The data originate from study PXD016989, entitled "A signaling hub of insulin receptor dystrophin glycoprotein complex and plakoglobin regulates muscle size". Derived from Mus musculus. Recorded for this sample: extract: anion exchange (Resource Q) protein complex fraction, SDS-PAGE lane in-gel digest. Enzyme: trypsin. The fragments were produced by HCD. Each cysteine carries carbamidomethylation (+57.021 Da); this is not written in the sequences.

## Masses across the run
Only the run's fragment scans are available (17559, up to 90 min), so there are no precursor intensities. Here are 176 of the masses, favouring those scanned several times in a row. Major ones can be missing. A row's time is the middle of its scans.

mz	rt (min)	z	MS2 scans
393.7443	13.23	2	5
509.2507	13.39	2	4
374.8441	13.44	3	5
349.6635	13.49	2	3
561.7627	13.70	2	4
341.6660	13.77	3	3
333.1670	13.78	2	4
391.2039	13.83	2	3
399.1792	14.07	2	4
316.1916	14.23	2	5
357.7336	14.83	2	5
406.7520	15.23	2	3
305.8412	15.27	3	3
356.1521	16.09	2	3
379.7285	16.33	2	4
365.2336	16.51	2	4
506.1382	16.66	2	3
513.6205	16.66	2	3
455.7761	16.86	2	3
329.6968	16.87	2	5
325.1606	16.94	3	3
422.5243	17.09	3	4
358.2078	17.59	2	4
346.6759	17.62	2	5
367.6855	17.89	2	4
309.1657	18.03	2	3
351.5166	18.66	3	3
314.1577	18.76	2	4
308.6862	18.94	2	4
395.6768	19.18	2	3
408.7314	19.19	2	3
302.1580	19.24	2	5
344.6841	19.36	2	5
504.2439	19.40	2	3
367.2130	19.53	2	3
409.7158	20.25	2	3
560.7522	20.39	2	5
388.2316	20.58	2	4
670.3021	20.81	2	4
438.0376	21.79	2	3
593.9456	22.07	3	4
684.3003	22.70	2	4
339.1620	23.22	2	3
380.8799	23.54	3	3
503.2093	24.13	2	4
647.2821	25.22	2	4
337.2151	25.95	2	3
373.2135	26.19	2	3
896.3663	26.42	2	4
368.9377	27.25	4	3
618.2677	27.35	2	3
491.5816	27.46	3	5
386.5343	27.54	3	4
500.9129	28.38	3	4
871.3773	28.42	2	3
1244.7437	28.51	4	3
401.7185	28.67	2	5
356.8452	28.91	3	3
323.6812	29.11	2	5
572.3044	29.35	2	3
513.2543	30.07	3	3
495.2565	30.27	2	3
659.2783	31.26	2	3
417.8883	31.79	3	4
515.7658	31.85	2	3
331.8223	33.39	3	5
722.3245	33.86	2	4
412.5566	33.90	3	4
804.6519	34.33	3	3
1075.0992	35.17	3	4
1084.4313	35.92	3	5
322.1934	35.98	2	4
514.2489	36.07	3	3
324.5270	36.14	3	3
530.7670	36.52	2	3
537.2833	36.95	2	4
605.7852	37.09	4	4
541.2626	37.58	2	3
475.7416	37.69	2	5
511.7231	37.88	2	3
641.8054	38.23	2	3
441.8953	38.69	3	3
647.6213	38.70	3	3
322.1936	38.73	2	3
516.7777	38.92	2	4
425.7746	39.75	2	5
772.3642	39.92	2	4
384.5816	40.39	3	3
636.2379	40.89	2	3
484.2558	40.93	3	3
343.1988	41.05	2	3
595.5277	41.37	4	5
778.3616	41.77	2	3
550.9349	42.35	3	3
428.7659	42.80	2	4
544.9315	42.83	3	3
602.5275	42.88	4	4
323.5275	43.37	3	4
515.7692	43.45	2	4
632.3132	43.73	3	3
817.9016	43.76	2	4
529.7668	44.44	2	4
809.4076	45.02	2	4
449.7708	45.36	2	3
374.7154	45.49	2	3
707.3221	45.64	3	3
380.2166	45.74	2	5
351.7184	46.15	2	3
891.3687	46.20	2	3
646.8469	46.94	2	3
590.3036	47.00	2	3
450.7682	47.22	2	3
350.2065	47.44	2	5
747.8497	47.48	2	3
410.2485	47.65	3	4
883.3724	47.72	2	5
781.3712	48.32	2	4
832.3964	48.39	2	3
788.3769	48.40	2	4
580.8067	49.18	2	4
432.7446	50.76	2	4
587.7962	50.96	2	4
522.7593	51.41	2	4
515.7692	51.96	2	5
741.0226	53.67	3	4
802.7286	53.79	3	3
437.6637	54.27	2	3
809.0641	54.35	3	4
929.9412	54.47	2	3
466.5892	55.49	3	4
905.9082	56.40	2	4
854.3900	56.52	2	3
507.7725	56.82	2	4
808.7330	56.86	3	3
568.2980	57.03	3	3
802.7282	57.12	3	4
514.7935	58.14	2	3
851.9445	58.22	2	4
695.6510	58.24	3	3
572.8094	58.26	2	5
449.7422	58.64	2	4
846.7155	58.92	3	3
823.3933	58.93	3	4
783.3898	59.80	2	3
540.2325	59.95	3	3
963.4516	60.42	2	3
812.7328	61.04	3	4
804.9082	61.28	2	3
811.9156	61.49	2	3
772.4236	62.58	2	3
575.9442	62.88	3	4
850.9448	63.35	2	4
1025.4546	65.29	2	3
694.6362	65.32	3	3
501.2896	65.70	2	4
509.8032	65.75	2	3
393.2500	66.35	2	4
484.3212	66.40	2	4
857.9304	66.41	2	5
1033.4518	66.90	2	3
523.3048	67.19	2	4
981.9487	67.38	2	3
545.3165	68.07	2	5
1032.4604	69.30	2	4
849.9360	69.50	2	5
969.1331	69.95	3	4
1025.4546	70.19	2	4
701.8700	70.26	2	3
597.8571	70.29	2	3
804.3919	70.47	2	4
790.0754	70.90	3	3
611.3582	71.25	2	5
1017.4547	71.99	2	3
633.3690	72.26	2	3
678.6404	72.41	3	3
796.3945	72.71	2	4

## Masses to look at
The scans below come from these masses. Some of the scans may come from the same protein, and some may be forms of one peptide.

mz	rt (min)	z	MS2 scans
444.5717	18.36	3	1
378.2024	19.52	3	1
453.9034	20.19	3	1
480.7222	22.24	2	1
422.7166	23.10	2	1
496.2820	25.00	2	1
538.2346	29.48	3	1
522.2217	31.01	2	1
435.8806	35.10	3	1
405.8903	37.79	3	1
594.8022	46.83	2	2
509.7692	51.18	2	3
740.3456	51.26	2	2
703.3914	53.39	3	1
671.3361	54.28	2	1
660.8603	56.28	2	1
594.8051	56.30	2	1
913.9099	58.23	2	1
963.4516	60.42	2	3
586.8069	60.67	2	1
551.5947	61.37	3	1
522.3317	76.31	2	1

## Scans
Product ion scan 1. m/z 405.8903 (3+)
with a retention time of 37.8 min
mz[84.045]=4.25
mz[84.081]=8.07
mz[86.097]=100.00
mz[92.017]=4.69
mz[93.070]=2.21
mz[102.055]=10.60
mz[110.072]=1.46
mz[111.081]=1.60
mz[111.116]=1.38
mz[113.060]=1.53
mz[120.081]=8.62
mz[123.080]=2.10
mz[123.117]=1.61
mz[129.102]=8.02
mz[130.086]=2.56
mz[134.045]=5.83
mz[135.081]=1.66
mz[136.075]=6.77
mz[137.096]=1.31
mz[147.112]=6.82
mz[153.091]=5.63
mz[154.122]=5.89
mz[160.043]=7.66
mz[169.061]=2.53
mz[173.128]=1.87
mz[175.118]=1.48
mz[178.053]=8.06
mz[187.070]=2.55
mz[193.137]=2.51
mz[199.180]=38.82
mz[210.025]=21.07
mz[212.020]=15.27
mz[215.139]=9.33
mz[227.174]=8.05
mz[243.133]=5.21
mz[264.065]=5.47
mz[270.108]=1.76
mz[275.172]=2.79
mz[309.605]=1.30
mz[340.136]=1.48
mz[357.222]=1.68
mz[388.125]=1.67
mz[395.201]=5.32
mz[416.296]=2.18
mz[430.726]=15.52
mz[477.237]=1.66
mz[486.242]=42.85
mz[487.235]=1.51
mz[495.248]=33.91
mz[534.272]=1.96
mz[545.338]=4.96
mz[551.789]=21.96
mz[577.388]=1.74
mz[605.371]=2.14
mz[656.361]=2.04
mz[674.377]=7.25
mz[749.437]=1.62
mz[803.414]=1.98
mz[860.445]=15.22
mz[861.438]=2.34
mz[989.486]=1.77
Peak labels: {"y1": 147.112, "y3": 416.296, "y4": 545.338, "y5": 674.377, "y7": 860.445, "y7++": 430.726, "y8": 989.486, "y8++": 495.248, "y9++": 551.789, "b2": 227.174, "y1-H2O": 129.102, "y1-NH3": 130.086, "y8-H2O++": 486.242, "a2": 199.180, "int EG-H2O": 169.061, "int EG": 187.070, "int LE-CO": 215.139, "int LE": 243.133, "Imm-E-H2O": 84.045, "Imm-K-NH3": 84.081, "Imm-L/I": 86.097, "Imm-E": 102.055}
Peptide matches:
1. LLEGEEERLK, probability 99%
From: Lamin-B1 (Lmnb1, P14733) (or a close relative)

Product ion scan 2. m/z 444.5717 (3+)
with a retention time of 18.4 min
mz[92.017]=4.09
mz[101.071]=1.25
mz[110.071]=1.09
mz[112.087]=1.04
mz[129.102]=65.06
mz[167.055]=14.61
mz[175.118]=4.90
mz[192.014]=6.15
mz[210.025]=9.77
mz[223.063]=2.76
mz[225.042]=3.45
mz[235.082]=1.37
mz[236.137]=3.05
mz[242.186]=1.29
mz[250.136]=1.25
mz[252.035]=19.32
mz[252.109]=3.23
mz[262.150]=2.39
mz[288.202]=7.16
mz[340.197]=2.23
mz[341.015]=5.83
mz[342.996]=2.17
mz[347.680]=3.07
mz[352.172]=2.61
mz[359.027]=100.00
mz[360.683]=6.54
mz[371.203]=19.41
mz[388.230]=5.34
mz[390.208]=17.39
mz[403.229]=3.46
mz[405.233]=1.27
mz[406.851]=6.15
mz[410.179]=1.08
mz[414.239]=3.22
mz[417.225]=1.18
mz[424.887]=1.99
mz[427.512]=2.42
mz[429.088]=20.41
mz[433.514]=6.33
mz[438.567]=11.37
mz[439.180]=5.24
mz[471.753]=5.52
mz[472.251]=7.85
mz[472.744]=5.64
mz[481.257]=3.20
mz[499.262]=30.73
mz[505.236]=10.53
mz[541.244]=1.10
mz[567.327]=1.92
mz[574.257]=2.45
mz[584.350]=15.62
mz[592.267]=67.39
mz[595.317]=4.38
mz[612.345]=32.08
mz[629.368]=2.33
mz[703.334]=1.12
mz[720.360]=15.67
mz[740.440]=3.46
Peak labels: {"y1": 175.118, "y2": 262.150, "y3": 390.208, "y4": 505.236, "y5": 592.267, "y6": 720.360, "y6++": 360.683, "y7++": 417.225, "y8++": 481.257, "b3": 371.203, "b4": 499.262, "b4++": 250.136, "b5": 612.345, "b6": 740.440, "b7++": 414.239, "b8++": 471.753, "y5-H2O": 574.257, "y6-NH3": 703.334, "y6-NH3++": 352.172, "y8-H2O++": 472.251, "y8-NH3++": 472.744, "b5-NH3": 595.317, "b7-H2O++": 405.233, "a5": 584.350, "parent-H2O+++": 438.567, "int LK": 242.186, "Imm-Q": 101.071, "Imm-R-NH3": 112.087}
Peptide matches:
1. RVDQLKSDQSR, probability 99%
From: Keratin, type II cytoskeletal 1 (KRT1, P04264, Homo sapiens) (or a close relative), a common contaminant

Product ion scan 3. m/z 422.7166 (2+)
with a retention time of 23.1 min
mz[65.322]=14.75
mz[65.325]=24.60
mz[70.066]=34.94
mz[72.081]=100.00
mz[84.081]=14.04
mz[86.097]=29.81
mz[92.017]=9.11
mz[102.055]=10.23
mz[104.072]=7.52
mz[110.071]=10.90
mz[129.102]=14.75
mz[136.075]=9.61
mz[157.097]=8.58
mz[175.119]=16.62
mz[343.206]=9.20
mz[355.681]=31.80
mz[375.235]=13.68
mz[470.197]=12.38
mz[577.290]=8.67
Peak labels: none
Peptide matches: not identified

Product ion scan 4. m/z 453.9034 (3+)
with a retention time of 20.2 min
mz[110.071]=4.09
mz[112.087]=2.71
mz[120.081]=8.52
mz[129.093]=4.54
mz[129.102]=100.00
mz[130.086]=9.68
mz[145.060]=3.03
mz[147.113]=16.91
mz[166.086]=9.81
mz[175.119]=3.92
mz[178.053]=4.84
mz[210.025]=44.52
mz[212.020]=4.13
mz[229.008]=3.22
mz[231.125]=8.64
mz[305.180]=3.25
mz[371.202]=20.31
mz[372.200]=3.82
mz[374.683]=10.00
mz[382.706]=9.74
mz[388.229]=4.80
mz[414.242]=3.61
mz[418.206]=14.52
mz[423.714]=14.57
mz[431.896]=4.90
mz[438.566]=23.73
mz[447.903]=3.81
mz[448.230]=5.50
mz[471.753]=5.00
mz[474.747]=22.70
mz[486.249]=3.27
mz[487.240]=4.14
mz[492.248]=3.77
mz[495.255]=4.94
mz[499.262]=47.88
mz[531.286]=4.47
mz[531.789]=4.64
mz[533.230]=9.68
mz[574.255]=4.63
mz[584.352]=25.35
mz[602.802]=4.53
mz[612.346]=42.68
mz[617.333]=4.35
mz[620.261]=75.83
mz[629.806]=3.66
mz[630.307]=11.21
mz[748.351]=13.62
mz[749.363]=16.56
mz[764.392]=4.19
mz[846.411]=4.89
Relative to scan 2, this peptide measures about 28.00 Da heavier. Shared peaks include that scan's b3, b4, b5, b7++, b8++ and y1. Shifted by that mass, divided by the ion's charge: that scan's y3 to 418.206, y4 to 533.230, y5 to 620.261, y6 to 748.351, y6++ to 374.683.
Peak labels: {"y1": 175.119, "y3": 418.206, "y4": 533.230, "y5": 620.261, "y6": 748.351, "y6++": 374.683, "y8++": 495.255, "b3": 371.202, "b4": 499.262, "b5": 612.346, "b7++": 414.242, "b8++": 471.753, "y8-H2O++": 486.249, "b2-NH3++": 120.081, "a5": 584.352, "parent-H2O+++": 447.903, "parent-NH3+++": 448.230, "Imm-R-NH3": 112.087}
Peptide matches:
1. RVDQLKSDQS(fo)R, probability 85%
From: Keratin, type II cytoskeletal 1 (KRT1, P04264, Homo sapiens) (or a close relative), a common contaminant

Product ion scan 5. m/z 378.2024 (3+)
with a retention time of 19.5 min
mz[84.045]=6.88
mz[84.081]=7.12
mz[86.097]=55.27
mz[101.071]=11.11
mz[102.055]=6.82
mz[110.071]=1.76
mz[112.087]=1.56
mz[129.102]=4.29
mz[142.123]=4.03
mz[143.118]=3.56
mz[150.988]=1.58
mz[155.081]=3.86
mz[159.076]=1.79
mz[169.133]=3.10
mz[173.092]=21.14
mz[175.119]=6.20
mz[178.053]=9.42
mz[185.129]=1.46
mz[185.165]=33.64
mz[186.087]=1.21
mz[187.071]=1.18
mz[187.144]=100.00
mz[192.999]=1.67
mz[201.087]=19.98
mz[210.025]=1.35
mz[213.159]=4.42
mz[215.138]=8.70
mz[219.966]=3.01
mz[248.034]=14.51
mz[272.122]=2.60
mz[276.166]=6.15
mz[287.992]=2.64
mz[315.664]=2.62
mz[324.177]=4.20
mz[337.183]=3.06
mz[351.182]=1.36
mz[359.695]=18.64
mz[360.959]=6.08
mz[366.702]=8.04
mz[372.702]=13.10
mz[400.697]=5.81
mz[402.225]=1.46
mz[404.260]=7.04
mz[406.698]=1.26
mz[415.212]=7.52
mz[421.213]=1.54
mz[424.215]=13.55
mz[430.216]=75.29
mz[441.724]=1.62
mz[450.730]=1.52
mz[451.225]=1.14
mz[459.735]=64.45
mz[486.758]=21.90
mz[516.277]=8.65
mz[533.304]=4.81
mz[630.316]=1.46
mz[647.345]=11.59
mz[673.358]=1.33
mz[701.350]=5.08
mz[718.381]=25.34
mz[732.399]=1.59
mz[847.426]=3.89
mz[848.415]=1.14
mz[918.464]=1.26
Peak labels: {"y1": 175.119, "y2": 276.166, "y3": 404.260, "y4": 533.304, "y5": 647.345, "y5++": 324.177, "y6": 718.381, "y6++": 359.695, "y7": 847.426, "y7++": 424.215, "y8": 918.464, "y8++": 459.735, "y9++": 516.277, "b2": 215.138, "y5-NH3": 630.316, "y5-NH3++": 315.664, "y6-NH3": 701.350, "y6-NH3++": 351.182, "y8-H2O++": 450.730, "y8-NH3++": 451.225, "a2": 187.144, "int AE-CO": 173.092, "int IA": 185.129, "int AN": 186.087, "int AE": 201.087, "int AEA": 272.122, "Imm-E-H2O": 84.045, "Imm-K-NH3": 84.081, "Imm-L/I": 86.097, "Imm-E": 102.055, "Imm-R-NH3": 112.087}
Peptide matches:
1. TIAEANEKTR, probability 99%
From: Laminin subunit gamma-1 (Lamc1, P02468)

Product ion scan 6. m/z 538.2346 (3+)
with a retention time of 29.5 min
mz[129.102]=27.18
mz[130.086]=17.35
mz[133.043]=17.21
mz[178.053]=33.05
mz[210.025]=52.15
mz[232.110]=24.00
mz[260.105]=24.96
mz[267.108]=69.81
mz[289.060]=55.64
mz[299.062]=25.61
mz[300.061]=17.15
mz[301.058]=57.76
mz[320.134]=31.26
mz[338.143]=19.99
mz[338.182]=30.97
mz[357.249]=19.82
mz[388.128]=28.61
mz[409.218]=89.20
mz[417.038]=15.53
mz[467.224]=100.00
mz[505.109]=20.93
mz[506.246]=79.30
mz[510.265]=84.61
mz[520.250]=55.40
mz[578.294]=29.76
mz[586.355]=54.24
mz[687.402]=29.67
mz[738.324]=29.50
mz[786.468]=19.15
Peak labels: none
Peptide matches: no peptide assigned

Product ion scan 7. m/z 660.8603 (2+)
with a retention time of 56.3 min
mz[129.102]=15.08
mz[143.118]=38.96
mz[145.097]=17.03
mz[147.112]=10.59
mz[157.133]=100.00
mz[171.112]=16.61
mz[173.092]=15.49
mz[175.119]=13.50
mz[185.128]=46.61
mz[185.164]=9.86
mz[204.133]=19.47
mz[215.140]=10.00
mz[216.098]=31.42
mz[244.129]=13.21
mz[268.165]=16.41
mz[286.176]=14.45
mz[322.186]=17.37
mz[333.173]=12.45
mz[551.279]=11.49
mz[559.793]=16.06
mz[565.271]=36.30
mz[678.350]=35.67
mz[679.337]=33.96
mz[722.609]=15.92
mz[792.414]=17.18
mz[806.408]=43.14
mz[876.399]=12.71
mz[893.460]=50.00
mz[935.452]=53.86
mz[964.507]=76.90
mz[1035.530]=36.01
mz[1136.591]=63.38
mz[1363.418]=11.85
Peak labels: {"y1": 147.112, "y2": 204.133, "y3": 333.173, "y5": 551.279, "y6": 679.337, "y7": 792.414, "y8": 893.460, "y9": 964.507, "y10": 1035.530, "y11": 1136.591, "b2": 185.128, "b3": 286.176, "y1-H2O": 129.102, "y11-H2O++": 559.793, "b3-H2O": 268.165, "a2": 157.133, "int TA-CO": 145.097, "int TA": 173.092, "int IT": 215.140, "int TAA": 244.129}
Peptide matches:
1. AITAATLQFAEGK, probability 99%
From: Spectrin beta chain, erythrocytic (Sptb, P15508)
Apparently also in the isolation window: GLSQEQLNEFR, 2+, precursor 660.83. Ions: b2 171.112, y1 175.119, y2 322.186, y4 565.271, y5 678.350, y6 806.408, y7 935.452

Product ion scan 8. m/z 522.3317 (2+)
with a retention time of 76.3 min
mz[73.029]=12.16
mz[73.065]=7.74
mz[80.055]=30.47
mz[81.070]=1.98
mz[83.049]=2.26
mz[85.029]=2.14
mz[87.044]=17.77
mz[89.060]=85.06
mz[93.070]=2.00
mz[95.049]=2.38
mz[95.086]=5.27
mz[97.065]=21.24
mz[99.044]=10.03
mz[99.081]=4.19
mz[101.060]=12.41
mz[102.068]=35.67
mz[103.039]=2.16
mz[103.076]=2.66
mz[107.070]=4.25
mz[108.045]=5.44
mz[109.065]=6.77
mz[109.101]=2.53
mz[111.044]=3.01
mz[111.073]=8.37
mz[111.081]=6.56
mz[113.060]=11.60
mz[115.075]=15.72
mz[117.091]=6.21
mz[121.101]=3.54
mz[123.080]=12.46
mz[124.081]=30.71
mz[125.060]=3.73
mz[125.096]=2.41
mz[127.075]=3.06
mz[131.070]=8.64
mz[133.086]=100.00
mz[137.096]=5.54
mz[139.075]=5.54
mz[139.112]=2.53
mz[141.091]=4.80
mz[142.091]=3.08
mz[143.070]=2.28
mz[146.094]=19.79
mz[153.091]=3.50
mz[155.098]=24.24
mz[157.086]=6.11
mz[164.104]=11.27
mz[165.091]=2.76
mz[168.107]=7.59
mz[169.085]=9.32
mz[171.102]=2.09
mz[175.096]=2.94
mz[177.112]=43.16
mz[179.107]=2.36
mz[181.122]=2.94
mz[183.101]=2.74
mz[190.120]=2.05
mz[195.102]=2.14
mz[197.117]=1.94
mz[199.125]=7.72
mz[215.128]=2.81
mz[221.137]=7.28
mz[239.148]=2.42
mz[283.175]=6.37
Peak labels: none
Peptide matches: unidentified

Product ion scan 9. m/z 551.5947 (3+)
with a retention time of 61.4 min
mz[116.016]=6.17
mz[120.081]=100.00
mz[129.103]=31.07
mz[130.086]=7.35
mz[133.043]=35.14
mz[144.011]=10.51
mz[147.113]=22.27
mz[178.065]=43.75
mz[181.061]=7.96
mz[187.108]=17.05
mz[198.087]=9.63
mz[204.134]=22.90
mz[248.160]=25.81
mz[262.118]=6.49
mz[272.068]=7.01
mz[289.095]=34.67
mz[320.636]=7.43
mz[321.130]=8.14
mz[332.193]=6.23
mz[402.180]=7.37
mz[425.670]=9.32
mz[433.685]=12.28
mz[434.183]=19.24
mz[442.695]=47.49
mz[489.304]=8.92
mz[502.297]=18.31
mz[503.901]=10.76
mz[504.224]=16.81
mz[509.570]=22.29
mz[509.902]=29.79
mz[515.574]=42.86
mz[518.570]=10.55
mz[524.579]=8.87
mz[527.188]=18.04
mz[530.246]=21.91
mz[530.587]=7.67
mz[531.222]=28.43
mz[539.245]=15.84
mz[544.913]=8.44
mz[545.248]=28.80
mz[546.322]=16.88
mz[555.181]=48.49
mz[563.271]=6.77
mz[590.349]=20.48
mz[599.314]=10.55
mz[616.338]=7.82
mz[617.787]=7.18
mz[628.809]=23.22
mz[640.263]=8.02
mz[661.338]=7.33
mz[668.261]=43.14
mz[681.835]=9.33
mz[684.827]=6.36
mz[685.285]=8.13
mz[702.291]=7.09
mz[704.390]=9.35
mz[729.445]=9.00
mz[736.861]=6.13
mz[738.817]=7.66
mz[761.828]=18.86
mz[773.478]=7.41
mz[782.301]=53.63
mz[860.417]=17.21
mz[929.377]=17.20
Peak labels: none
Peptide matches: unknown

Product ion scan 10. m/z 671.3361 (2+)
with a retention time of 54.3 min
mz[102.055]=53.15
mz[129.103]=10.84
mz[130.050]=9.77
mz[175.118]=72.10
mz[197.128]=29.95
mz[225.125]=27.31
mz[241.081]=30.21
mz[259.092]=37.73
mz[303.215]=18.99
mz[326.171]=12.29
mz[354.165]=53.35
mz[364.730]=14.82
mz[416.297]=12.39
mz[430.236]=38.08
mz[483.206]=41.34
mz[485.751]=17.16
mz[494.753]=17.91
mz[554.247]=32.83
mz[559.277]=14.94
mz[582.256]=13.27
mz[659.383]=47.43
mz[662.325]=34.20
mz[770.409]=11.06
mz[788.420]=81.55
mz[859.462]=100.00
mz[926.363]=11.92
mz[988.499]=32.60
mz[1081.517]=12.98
Peak labels: {"y1": 175.118, "y2": 303.215, "y3": 416.297, "y5": 659.383, "y6": 788.420, "y7": 859.462, "y7++": 430.236, "y8": 988.499, "y8++": 494.753, "y9++": 559.277, "b2": 225.125, "b3": 354.165, "b4": 483.206, "b5": 554.247, "b8": 926.363, "y6-H2O": 770.409, "y8-H2O++": 485.751, "a2": 197.128, "a3": 326.171, "parent-H2O++": 662.325, "int EE-H2O": 241.081, "int EE": 259.092, "Imm-E": 102.055}
Peptide matches:
1. (pyro)-QLEEAENELKR, probability 99%
From: Laminin subunit gamma-1 (Lamc1, P02468)

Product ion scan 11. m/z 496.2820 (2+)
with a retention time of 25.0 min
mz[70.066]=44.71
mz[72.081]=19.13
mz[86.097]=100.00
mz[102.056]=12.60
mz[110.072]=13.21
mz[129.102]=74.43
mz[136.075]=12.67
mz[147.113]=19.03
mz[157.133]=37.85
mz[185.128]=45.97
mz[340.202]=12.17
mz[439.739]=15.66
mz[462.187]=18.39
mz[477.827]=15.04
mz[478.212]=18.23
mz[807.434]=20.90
Peak labels: none
Peptide matches: no reliable match

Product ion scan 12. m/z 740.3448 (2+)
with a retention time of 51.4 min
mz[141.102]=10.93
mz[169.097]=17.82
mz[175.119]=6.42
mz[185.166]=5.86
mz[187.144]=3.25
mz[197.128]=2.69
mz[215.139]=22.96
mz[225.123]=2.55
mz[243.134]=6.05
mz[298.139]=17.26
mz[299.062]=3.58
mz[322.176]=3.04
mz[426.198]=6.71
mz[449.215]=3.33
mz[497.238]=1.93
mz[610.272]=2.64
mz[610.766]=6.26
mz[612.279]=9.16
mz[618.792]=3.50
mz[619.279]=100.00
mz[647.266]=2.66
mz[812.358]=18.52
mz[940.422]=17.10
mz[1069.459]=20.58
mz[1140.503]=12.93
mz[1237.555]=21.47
Peak labels: {"y1": 175.119, "y7": 940.422, "y8": 1069.459, "y9": 1140.503, "y10": 1237.555, "y10++": 619.279, "b2": 243.134, "y10-H2O++": 610.272, "y10-NH3++": 610.766, "b2-H2O": 225.123, "b3-H2O": 322.176, "a2": 215.139, "int PA-CO": 141.102, "int PA": 169.097, "int PAE": 298.139}
Peptide matches:
1. EIPAEVYEDMQR, probability 90%
From: Coiled-coil domain containing 83 (Ccdc83, D3YUZ0)

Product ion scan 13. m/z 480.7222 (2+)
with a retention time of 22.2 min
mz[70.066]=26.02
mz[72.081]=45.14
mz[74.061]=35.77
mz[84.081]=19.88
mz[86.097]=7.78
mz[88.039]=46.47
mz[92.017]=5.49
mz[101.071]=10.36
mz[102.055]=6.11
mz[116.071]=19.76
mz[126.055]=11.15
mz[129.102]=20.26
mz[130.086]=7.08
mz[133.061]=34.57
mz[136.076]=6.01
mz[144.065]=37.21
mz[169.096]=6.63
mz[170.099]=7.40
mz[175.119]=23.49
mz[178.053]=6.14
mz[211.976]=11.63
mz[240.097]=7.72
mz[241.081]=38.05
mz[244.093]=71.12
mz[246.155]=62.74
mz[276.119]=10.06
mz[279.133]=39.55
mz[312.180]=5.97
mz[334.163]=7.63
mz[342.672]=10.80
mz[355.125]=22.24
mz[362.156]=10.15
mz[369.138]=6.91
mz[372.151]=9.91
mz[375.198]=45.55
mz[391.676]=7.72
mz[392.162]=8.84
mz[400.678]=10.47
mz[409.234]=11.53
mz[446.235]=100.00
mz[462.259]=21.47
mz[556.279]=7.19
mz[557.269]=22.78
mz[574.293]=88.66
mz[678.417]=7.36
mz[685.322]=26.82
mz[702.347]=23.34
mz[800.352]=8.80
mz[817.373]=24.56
Peak labels: {"y1": 175.119, "y2": 246.155, "y3": 375.198, "y4": 446.235, "y5": 574.293, "y6": 702.347, "y7": 817.373, "b1": 144.065, "y5-H2O": 556.279, "y5-NH3": 557.269, "y5-NH3++": 279.133, "y6-NH3": 685.322, "y6-H2O++": 342.672, "y7-NH3": 800.352, "y7-NH3++": 400.678, "b2-H2O": 241.081, "b3-H2O": 369.138, "a1": 116.071, "int DQ": 244.093, "int DQQ": 372.151, "Imm-T": 74.061, "Imm-D": 88.039, "Imm-Q": 101.071, "Imm-E": 102.055}
Peptide matches:
1. (ac)-TDQQAEAR, probability 99%
From: Troponin C, skeletal muscle (Tnnc2, P20801)

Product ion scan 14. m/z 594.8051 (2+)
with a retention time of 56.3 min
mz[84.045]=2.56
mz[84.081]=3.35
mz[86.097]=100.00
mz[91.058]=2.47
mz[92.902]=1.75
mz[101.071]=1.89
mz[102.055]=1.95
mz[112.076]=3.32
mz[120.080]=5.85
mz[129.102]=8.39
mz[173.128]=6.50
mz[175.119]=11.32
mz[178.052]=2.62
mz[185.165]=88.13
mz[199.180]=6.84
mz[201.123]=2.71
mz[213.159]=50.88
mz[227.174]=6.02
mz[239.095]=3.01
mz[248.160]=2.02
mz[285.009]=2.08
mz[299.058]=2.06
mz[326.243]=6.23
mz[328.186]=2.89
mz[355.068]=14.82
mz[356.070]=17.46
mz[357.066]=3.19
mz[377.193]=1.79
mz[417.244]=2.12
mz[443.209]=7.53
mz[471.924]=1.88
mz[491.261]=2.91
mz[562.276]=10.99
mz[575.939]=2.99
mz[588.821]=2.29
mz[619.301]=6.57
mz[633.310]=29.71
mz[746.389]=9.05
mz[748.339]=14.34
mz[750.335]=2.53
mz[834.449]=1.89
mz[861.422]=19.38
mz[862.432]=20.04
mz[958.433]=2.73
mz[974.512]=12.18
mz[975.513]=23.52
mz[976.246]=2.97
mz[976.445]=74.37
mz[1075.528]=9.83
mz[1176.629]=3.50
Peak labels: {"y1": 175.119, "y6": 746.389, "y7": 861.422, "y8": 976.445, "y9": 1075.528, "b2": 213.159, "b3": 328.186, "b4": 443.209, "b7": 748.339, "y8-H2O": 958.433, "a2": 185.165, "Imm-L/I": 86.097, "Imm-F": 120.080, "y7 isotope": 862.432}
Peptide matches:
1. IVDDFGTH(ox)LR, probability 65%
From: Sorting nexin-13 (Snx13, Q6PHS6), if the peptide is right

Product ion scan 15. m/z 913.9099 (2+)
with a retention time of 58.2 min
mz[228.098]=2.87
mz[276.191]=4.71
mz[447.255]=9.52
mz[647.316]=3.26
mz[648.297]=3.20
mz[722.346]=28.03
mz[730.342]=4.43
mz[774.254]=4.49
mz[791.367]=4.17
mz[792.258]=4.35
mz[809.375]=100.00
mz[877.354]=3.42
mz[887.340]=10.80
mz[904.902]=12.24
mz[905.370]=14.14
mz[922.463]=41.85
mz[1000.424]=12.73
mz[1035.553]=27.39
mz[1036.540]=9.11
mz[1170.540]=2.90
Peak labels: none
Peptide matches: unknown

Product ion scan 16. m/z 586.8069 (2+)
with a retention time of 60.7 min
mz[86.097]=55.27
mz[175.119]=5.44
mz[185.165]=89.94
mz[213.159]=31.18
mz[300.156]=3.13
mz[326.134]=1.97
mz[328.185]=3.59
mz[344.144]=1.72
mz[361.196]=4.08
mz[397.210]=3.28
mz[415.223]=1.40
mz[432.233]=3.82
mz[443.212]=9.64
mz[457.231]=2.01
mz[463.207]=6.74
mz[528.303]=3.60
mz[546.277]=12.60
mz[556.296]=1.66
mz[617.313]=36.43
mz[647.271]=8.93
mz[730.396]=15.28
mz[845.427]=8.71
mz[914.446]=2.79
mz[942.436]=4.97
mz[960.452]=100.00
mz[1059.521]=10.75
Peak labels: {"y1": 175.119, "y6": 730.396, "y7": 845.427, "y8": 960.452, "y9": 1059.521, "b2": 213.159, "b3": 328.185, "b4": 443.212, "y8-H2O": 942.436, "a2": 185.165, "Imm-L/I": 86.097}
Peptide matches:
1. IVDDFGTHLR, probability 99%
From: Sorting nexin-13 (Snx13, Q6PHS6)

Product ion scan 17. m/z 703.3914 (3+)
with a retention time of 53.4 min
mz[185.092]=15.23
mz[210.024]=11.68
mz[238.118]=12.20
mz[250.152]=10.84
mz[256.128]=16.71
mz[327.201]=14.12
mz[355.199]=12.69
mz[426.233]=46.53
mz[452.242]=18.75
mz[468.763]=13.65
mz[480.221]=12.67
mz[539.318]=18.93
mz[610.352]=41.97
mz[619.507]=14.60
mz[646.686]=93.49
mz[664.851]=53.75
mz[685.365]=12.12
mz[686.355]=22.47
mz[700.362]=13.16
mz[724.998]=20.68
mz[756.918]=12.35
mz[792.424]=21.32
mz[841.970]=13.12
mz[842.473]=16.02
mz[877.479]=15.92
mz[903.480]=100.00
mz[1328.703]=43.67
Peak labels: {"y8": 903.480, "y8++": 452.242, "y12": 1328.703, "y12++": 664.851, "y13++": 700.362, "y14++": 756.918, "y15++": 792.424, "y16++": 841.970, "y17++": 877.479, "y19+++": 646.686, "b4": 355.199, "b5": 426.233, "b3-H2O": 250.152, "a4": 327.201, "int PS": 185.092, "int PSA-H2O": 238.118, "int PSA": 256.128, "int PSAVAL": 539.318, "y16++ isotope": 842.473}
Peptide matches:
1. GLPSAVALAPQTVPVEKDTSK, probability 90%
From: Nascent polypeptide-associated complex subunit alpha, muscle-specific form (Naca, P70670)

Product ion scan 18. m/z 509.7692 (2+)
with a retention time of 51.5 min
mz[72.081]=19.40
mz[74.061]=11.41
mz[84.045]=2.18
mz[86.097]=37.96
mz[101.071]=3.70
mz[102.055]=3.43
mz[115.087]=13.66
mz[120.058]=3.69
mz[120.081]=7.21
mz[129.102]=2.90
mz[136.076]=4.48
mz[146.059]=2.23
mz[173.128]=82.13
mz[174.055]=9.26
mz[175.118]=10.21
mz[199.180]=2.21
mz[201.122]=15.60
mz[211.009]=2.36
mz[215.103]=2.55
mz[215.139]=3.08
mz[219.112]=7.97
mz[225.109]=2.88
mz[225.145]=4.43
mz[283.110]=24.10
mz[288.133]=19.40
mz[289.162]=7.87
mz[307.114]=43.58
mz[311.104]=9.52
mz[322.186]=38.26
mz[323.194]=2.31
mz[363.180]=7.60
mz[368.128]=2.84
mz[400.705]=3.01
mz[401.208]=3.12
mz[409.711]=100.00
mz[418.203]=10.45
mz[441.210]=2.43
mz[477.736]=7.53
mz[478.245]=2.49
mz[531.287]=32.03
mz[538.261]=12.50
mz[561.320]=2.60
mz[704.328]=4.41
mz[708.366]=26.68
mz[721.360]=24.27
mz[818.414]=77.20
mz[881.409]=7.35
Peak labels: none
Peptide matches: no reliable match

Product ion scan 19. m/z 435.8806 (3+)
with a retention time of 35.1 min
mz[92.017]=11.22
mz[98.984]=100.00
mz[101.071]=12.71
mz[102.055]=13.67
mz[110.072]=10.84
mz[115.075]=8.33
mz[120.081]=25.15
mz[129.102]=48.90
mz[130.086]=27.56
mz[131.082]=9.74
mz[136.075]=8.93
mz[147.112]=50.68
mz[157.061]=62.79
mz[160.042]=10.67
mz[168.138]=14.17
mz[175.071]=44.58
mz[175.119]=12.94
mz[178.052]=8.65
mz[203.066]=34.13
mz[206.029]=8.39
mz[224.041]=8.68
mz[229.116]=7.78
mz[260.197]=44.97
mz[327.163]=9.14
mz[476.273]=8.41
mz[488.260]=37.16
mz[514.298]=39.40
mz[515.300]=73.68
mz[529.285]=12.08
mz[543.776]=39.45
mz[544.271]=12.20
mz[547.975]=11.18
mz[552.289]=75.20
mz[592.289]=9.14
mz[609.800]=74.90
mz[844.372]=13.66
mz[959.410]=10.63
Peak labels: {"y1": 147.112, "y2": 260.197, "y4": 476.273, "y8++": 488.260, "y9++": 552.289, "y10++": 609.800, "b2": 203.066, "y1-H2O": 129.102, "y1-NH3": 130.086, "y9-NH3++": 543.776, "a2": 175.071, "int LD": 229.116, "Imm-Q": 101.071, "Imm-E": 102.055}
Peptide matches:
1. SDQS(fo)RLDSELK, probability 75%
2. SDQSRLDS(fo)ELK, probability 10%
From: Keratin, type II cytoskeletal 1 (KRT1, P04264, Homo sapiens) (or a close relative), a common contaminant

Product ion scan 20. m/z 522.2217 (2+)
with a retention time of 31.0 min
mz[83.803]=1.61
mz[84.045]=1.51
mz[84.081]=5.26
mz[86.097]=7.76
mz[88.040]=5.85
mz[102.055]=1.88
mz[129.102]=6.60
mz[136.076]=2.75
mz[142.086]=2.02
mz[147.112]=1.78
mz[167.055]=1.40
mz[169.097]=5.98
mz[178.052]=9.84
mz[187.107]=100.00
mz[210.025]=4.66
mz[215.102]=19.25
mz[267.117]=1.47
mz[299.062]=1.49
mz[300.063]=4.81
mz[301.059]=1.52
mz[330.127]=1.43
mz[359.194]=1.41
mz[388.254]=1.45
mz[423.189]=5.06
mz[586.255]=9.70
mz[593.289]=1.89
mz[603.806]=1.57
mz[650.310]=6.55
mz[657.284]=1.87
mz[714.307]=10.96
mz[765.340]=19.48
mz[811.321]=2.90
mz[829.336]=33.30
Peak labels: {"y1": 147.112, "y3": 423.189, "y4": 586.255, "y5": 657.284, "y6": 714.307, "y7": 829.336, "b2": 215.102, "b3": 330.127, "y1-H2O": 129.102, "y3-CH4SO": 359.194, "y5-CH4SO": 593.289, "y6-CH4SO": 650.310, "y7-CH4SO": 765.340, "y7-H2O": 811.321, "a1": 88.040, "a2": 187.107, "Imm-K-NH3": 84.081, "Imm-Y": 136.076}
Peptide matches:
1. DVDGAYM(ox)T(fo)K, probability 90%
From: Keratin, type II cytoskeletal 1 (KRT1, P04264, Homo sapiens) (or a close relative), a common contaminant

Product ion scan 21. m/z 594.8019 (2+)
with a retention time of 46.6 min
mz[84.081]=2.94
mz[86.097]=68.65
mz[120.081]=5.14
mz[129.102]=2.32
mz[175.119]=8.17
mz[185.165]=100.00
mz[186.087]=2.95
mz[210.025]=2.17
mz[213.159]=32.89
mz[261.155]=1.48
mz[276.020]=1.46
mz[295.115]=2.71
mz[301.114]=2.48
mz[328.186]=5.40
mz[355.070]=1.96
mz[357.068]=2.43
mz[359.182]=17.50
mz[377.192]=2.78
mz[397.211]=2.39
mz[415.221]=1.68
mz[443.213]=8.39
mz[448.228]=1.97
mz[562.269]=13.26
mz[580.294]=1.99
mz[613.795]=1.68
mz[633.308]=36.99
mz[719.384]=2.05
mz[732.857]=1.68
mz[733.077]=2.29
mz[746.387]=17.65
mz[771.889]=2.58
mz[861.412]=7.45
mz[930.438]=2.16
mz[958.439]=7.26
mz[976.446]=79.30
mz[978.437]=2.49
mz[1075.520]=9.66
Compared with scan 16, the neutral mass is about 15.99 Da heavier. The peaks in common include scan 16's b2, b3, b4 and y1. Shifted by that mass: that scan's y6 to 746.387, y7 to 861.412, y8 to 976.446, y9 to 1075.520.
Peak labels: {"y1": 175.119, "y6": 746.387, "y7": 861.412, "y8": 976.446, "y9": 1075.520, "b2": 213.159, "b3": 328.186, "b4": 443.213, "y8-H2O": 958.439, "a2": 185.165, "a4": 415.221, "Imm-L/I": 86.097, "Imm-F": 120.081}
Peptide matches:
1. IVDDFGTH(ox)LR, probability 60%
From: Sorting nexin-13 (Snx13, Q6PHS6), if the peptide is right

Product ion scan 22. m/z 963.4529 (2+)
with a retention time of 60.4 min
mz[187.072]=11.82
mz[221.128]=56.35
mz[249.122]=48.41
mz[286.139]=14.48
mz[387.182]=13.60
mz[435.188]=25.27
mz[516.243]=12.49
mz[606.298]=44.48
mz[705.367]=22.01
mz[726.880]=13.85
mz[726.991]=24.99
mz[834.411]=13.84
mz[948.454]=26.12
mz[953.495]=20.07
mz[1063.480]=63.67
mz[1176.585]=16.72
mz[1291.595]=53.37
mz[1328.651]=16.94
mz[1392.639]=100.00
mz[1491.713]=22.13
Peak labels: {"y5": 606.298, "y6": 705.367, "y7": 834.411, "y8": 948.454, "y9": 1063.480, "y10": 1176.585, "y11": 1291.595, "y12": 1392.639, "y13": 1491.713, "b2": 249.122, "b4": 435.188, "b5-H2O": 516.243, "a2": 221.128, "int GE": 187.072, "int GEV": 286.139}
Peptide matches:
1. TFGEVTDLDNEVNGM(ox)LR, probability 99%
From: Laminin subunit gamma-1 (Lamc1, P02468)

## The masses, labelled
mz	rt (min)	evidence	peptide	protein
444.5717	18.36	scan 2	RVDQLKSDQSR	KRT1 of Homo sapiens (or a close relative), a contaminant
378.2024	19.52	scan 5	TIAEANEKTR	Lamc1
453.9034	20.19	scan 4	RVDQLKSDQS(fo)R	KRT1 of Homo sapiens (or a close relative), a contaminant
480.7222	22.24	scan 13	(ac)-TDQQAEAR	Tnnc2
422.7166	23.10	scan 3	unknown	-
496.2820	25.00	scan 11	unknown	-
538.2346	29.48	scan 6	unknown	-
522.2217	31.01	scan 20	DVDGAYM(ox)T(fo)K	KRT1 of Homo sapiens (or a close relative), a contaminant
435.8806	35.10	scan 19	SDQS(fo)RLDSELK (site uncertain)	KRT1 of Homo sapiens (or a close relative), a contaminant
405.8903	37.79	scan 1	LLEGEEERLK	Lmnb1 (or a close relative)
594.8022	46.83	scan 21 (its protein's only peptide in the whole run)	IVDDFGTH(ox)LR (uncertain)	Snx13, if the peptide is right (rests on one peptide)
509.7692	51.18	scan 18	unknown	-
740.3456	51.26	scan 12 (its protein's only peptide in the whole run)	EIPAEVYEDMQR	Ccdc83 (rests on one peptide)
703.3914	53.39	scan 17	GLPSAVALAPQTVPVEKDTSK	Naca
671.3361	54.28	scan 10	(pyro)-QLEEAENELKR	Lamc1
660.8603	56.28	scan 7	AITAATLQFAEGK	Sptb
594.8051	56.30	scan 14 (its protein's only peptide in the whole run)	IVDDFGTH(ox)LR (uncertain)	Snx13, if the peptide is right (rests on one peptide)
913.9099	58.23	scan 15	unknown	-
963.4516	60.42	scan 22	TFGEVTDLDNEVNGM(ox)LR	Lamc1
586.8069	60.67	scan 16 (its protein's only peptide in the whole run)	IVDDFGTHLR	Snx13 (rests on one peptide)
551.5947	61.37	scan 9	unknown	-
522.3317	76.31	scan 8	unknown	-

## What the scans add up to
- Scans 2, 4, 19 and 20: 3 peptides of Keratin, type II cytoskeletal 1 (KRT1, P04264, Homo sapiens), a common contaminant. These scans cover residues 241-257 and 290-298 of its 644 residues.
- Scans 5, 10 and 22: 3 peptides of Laminin subunit gamma-1 (Lamc1, P02468). These scans cover residues 1395-1404 and 1448-1475 of its 1607 residues.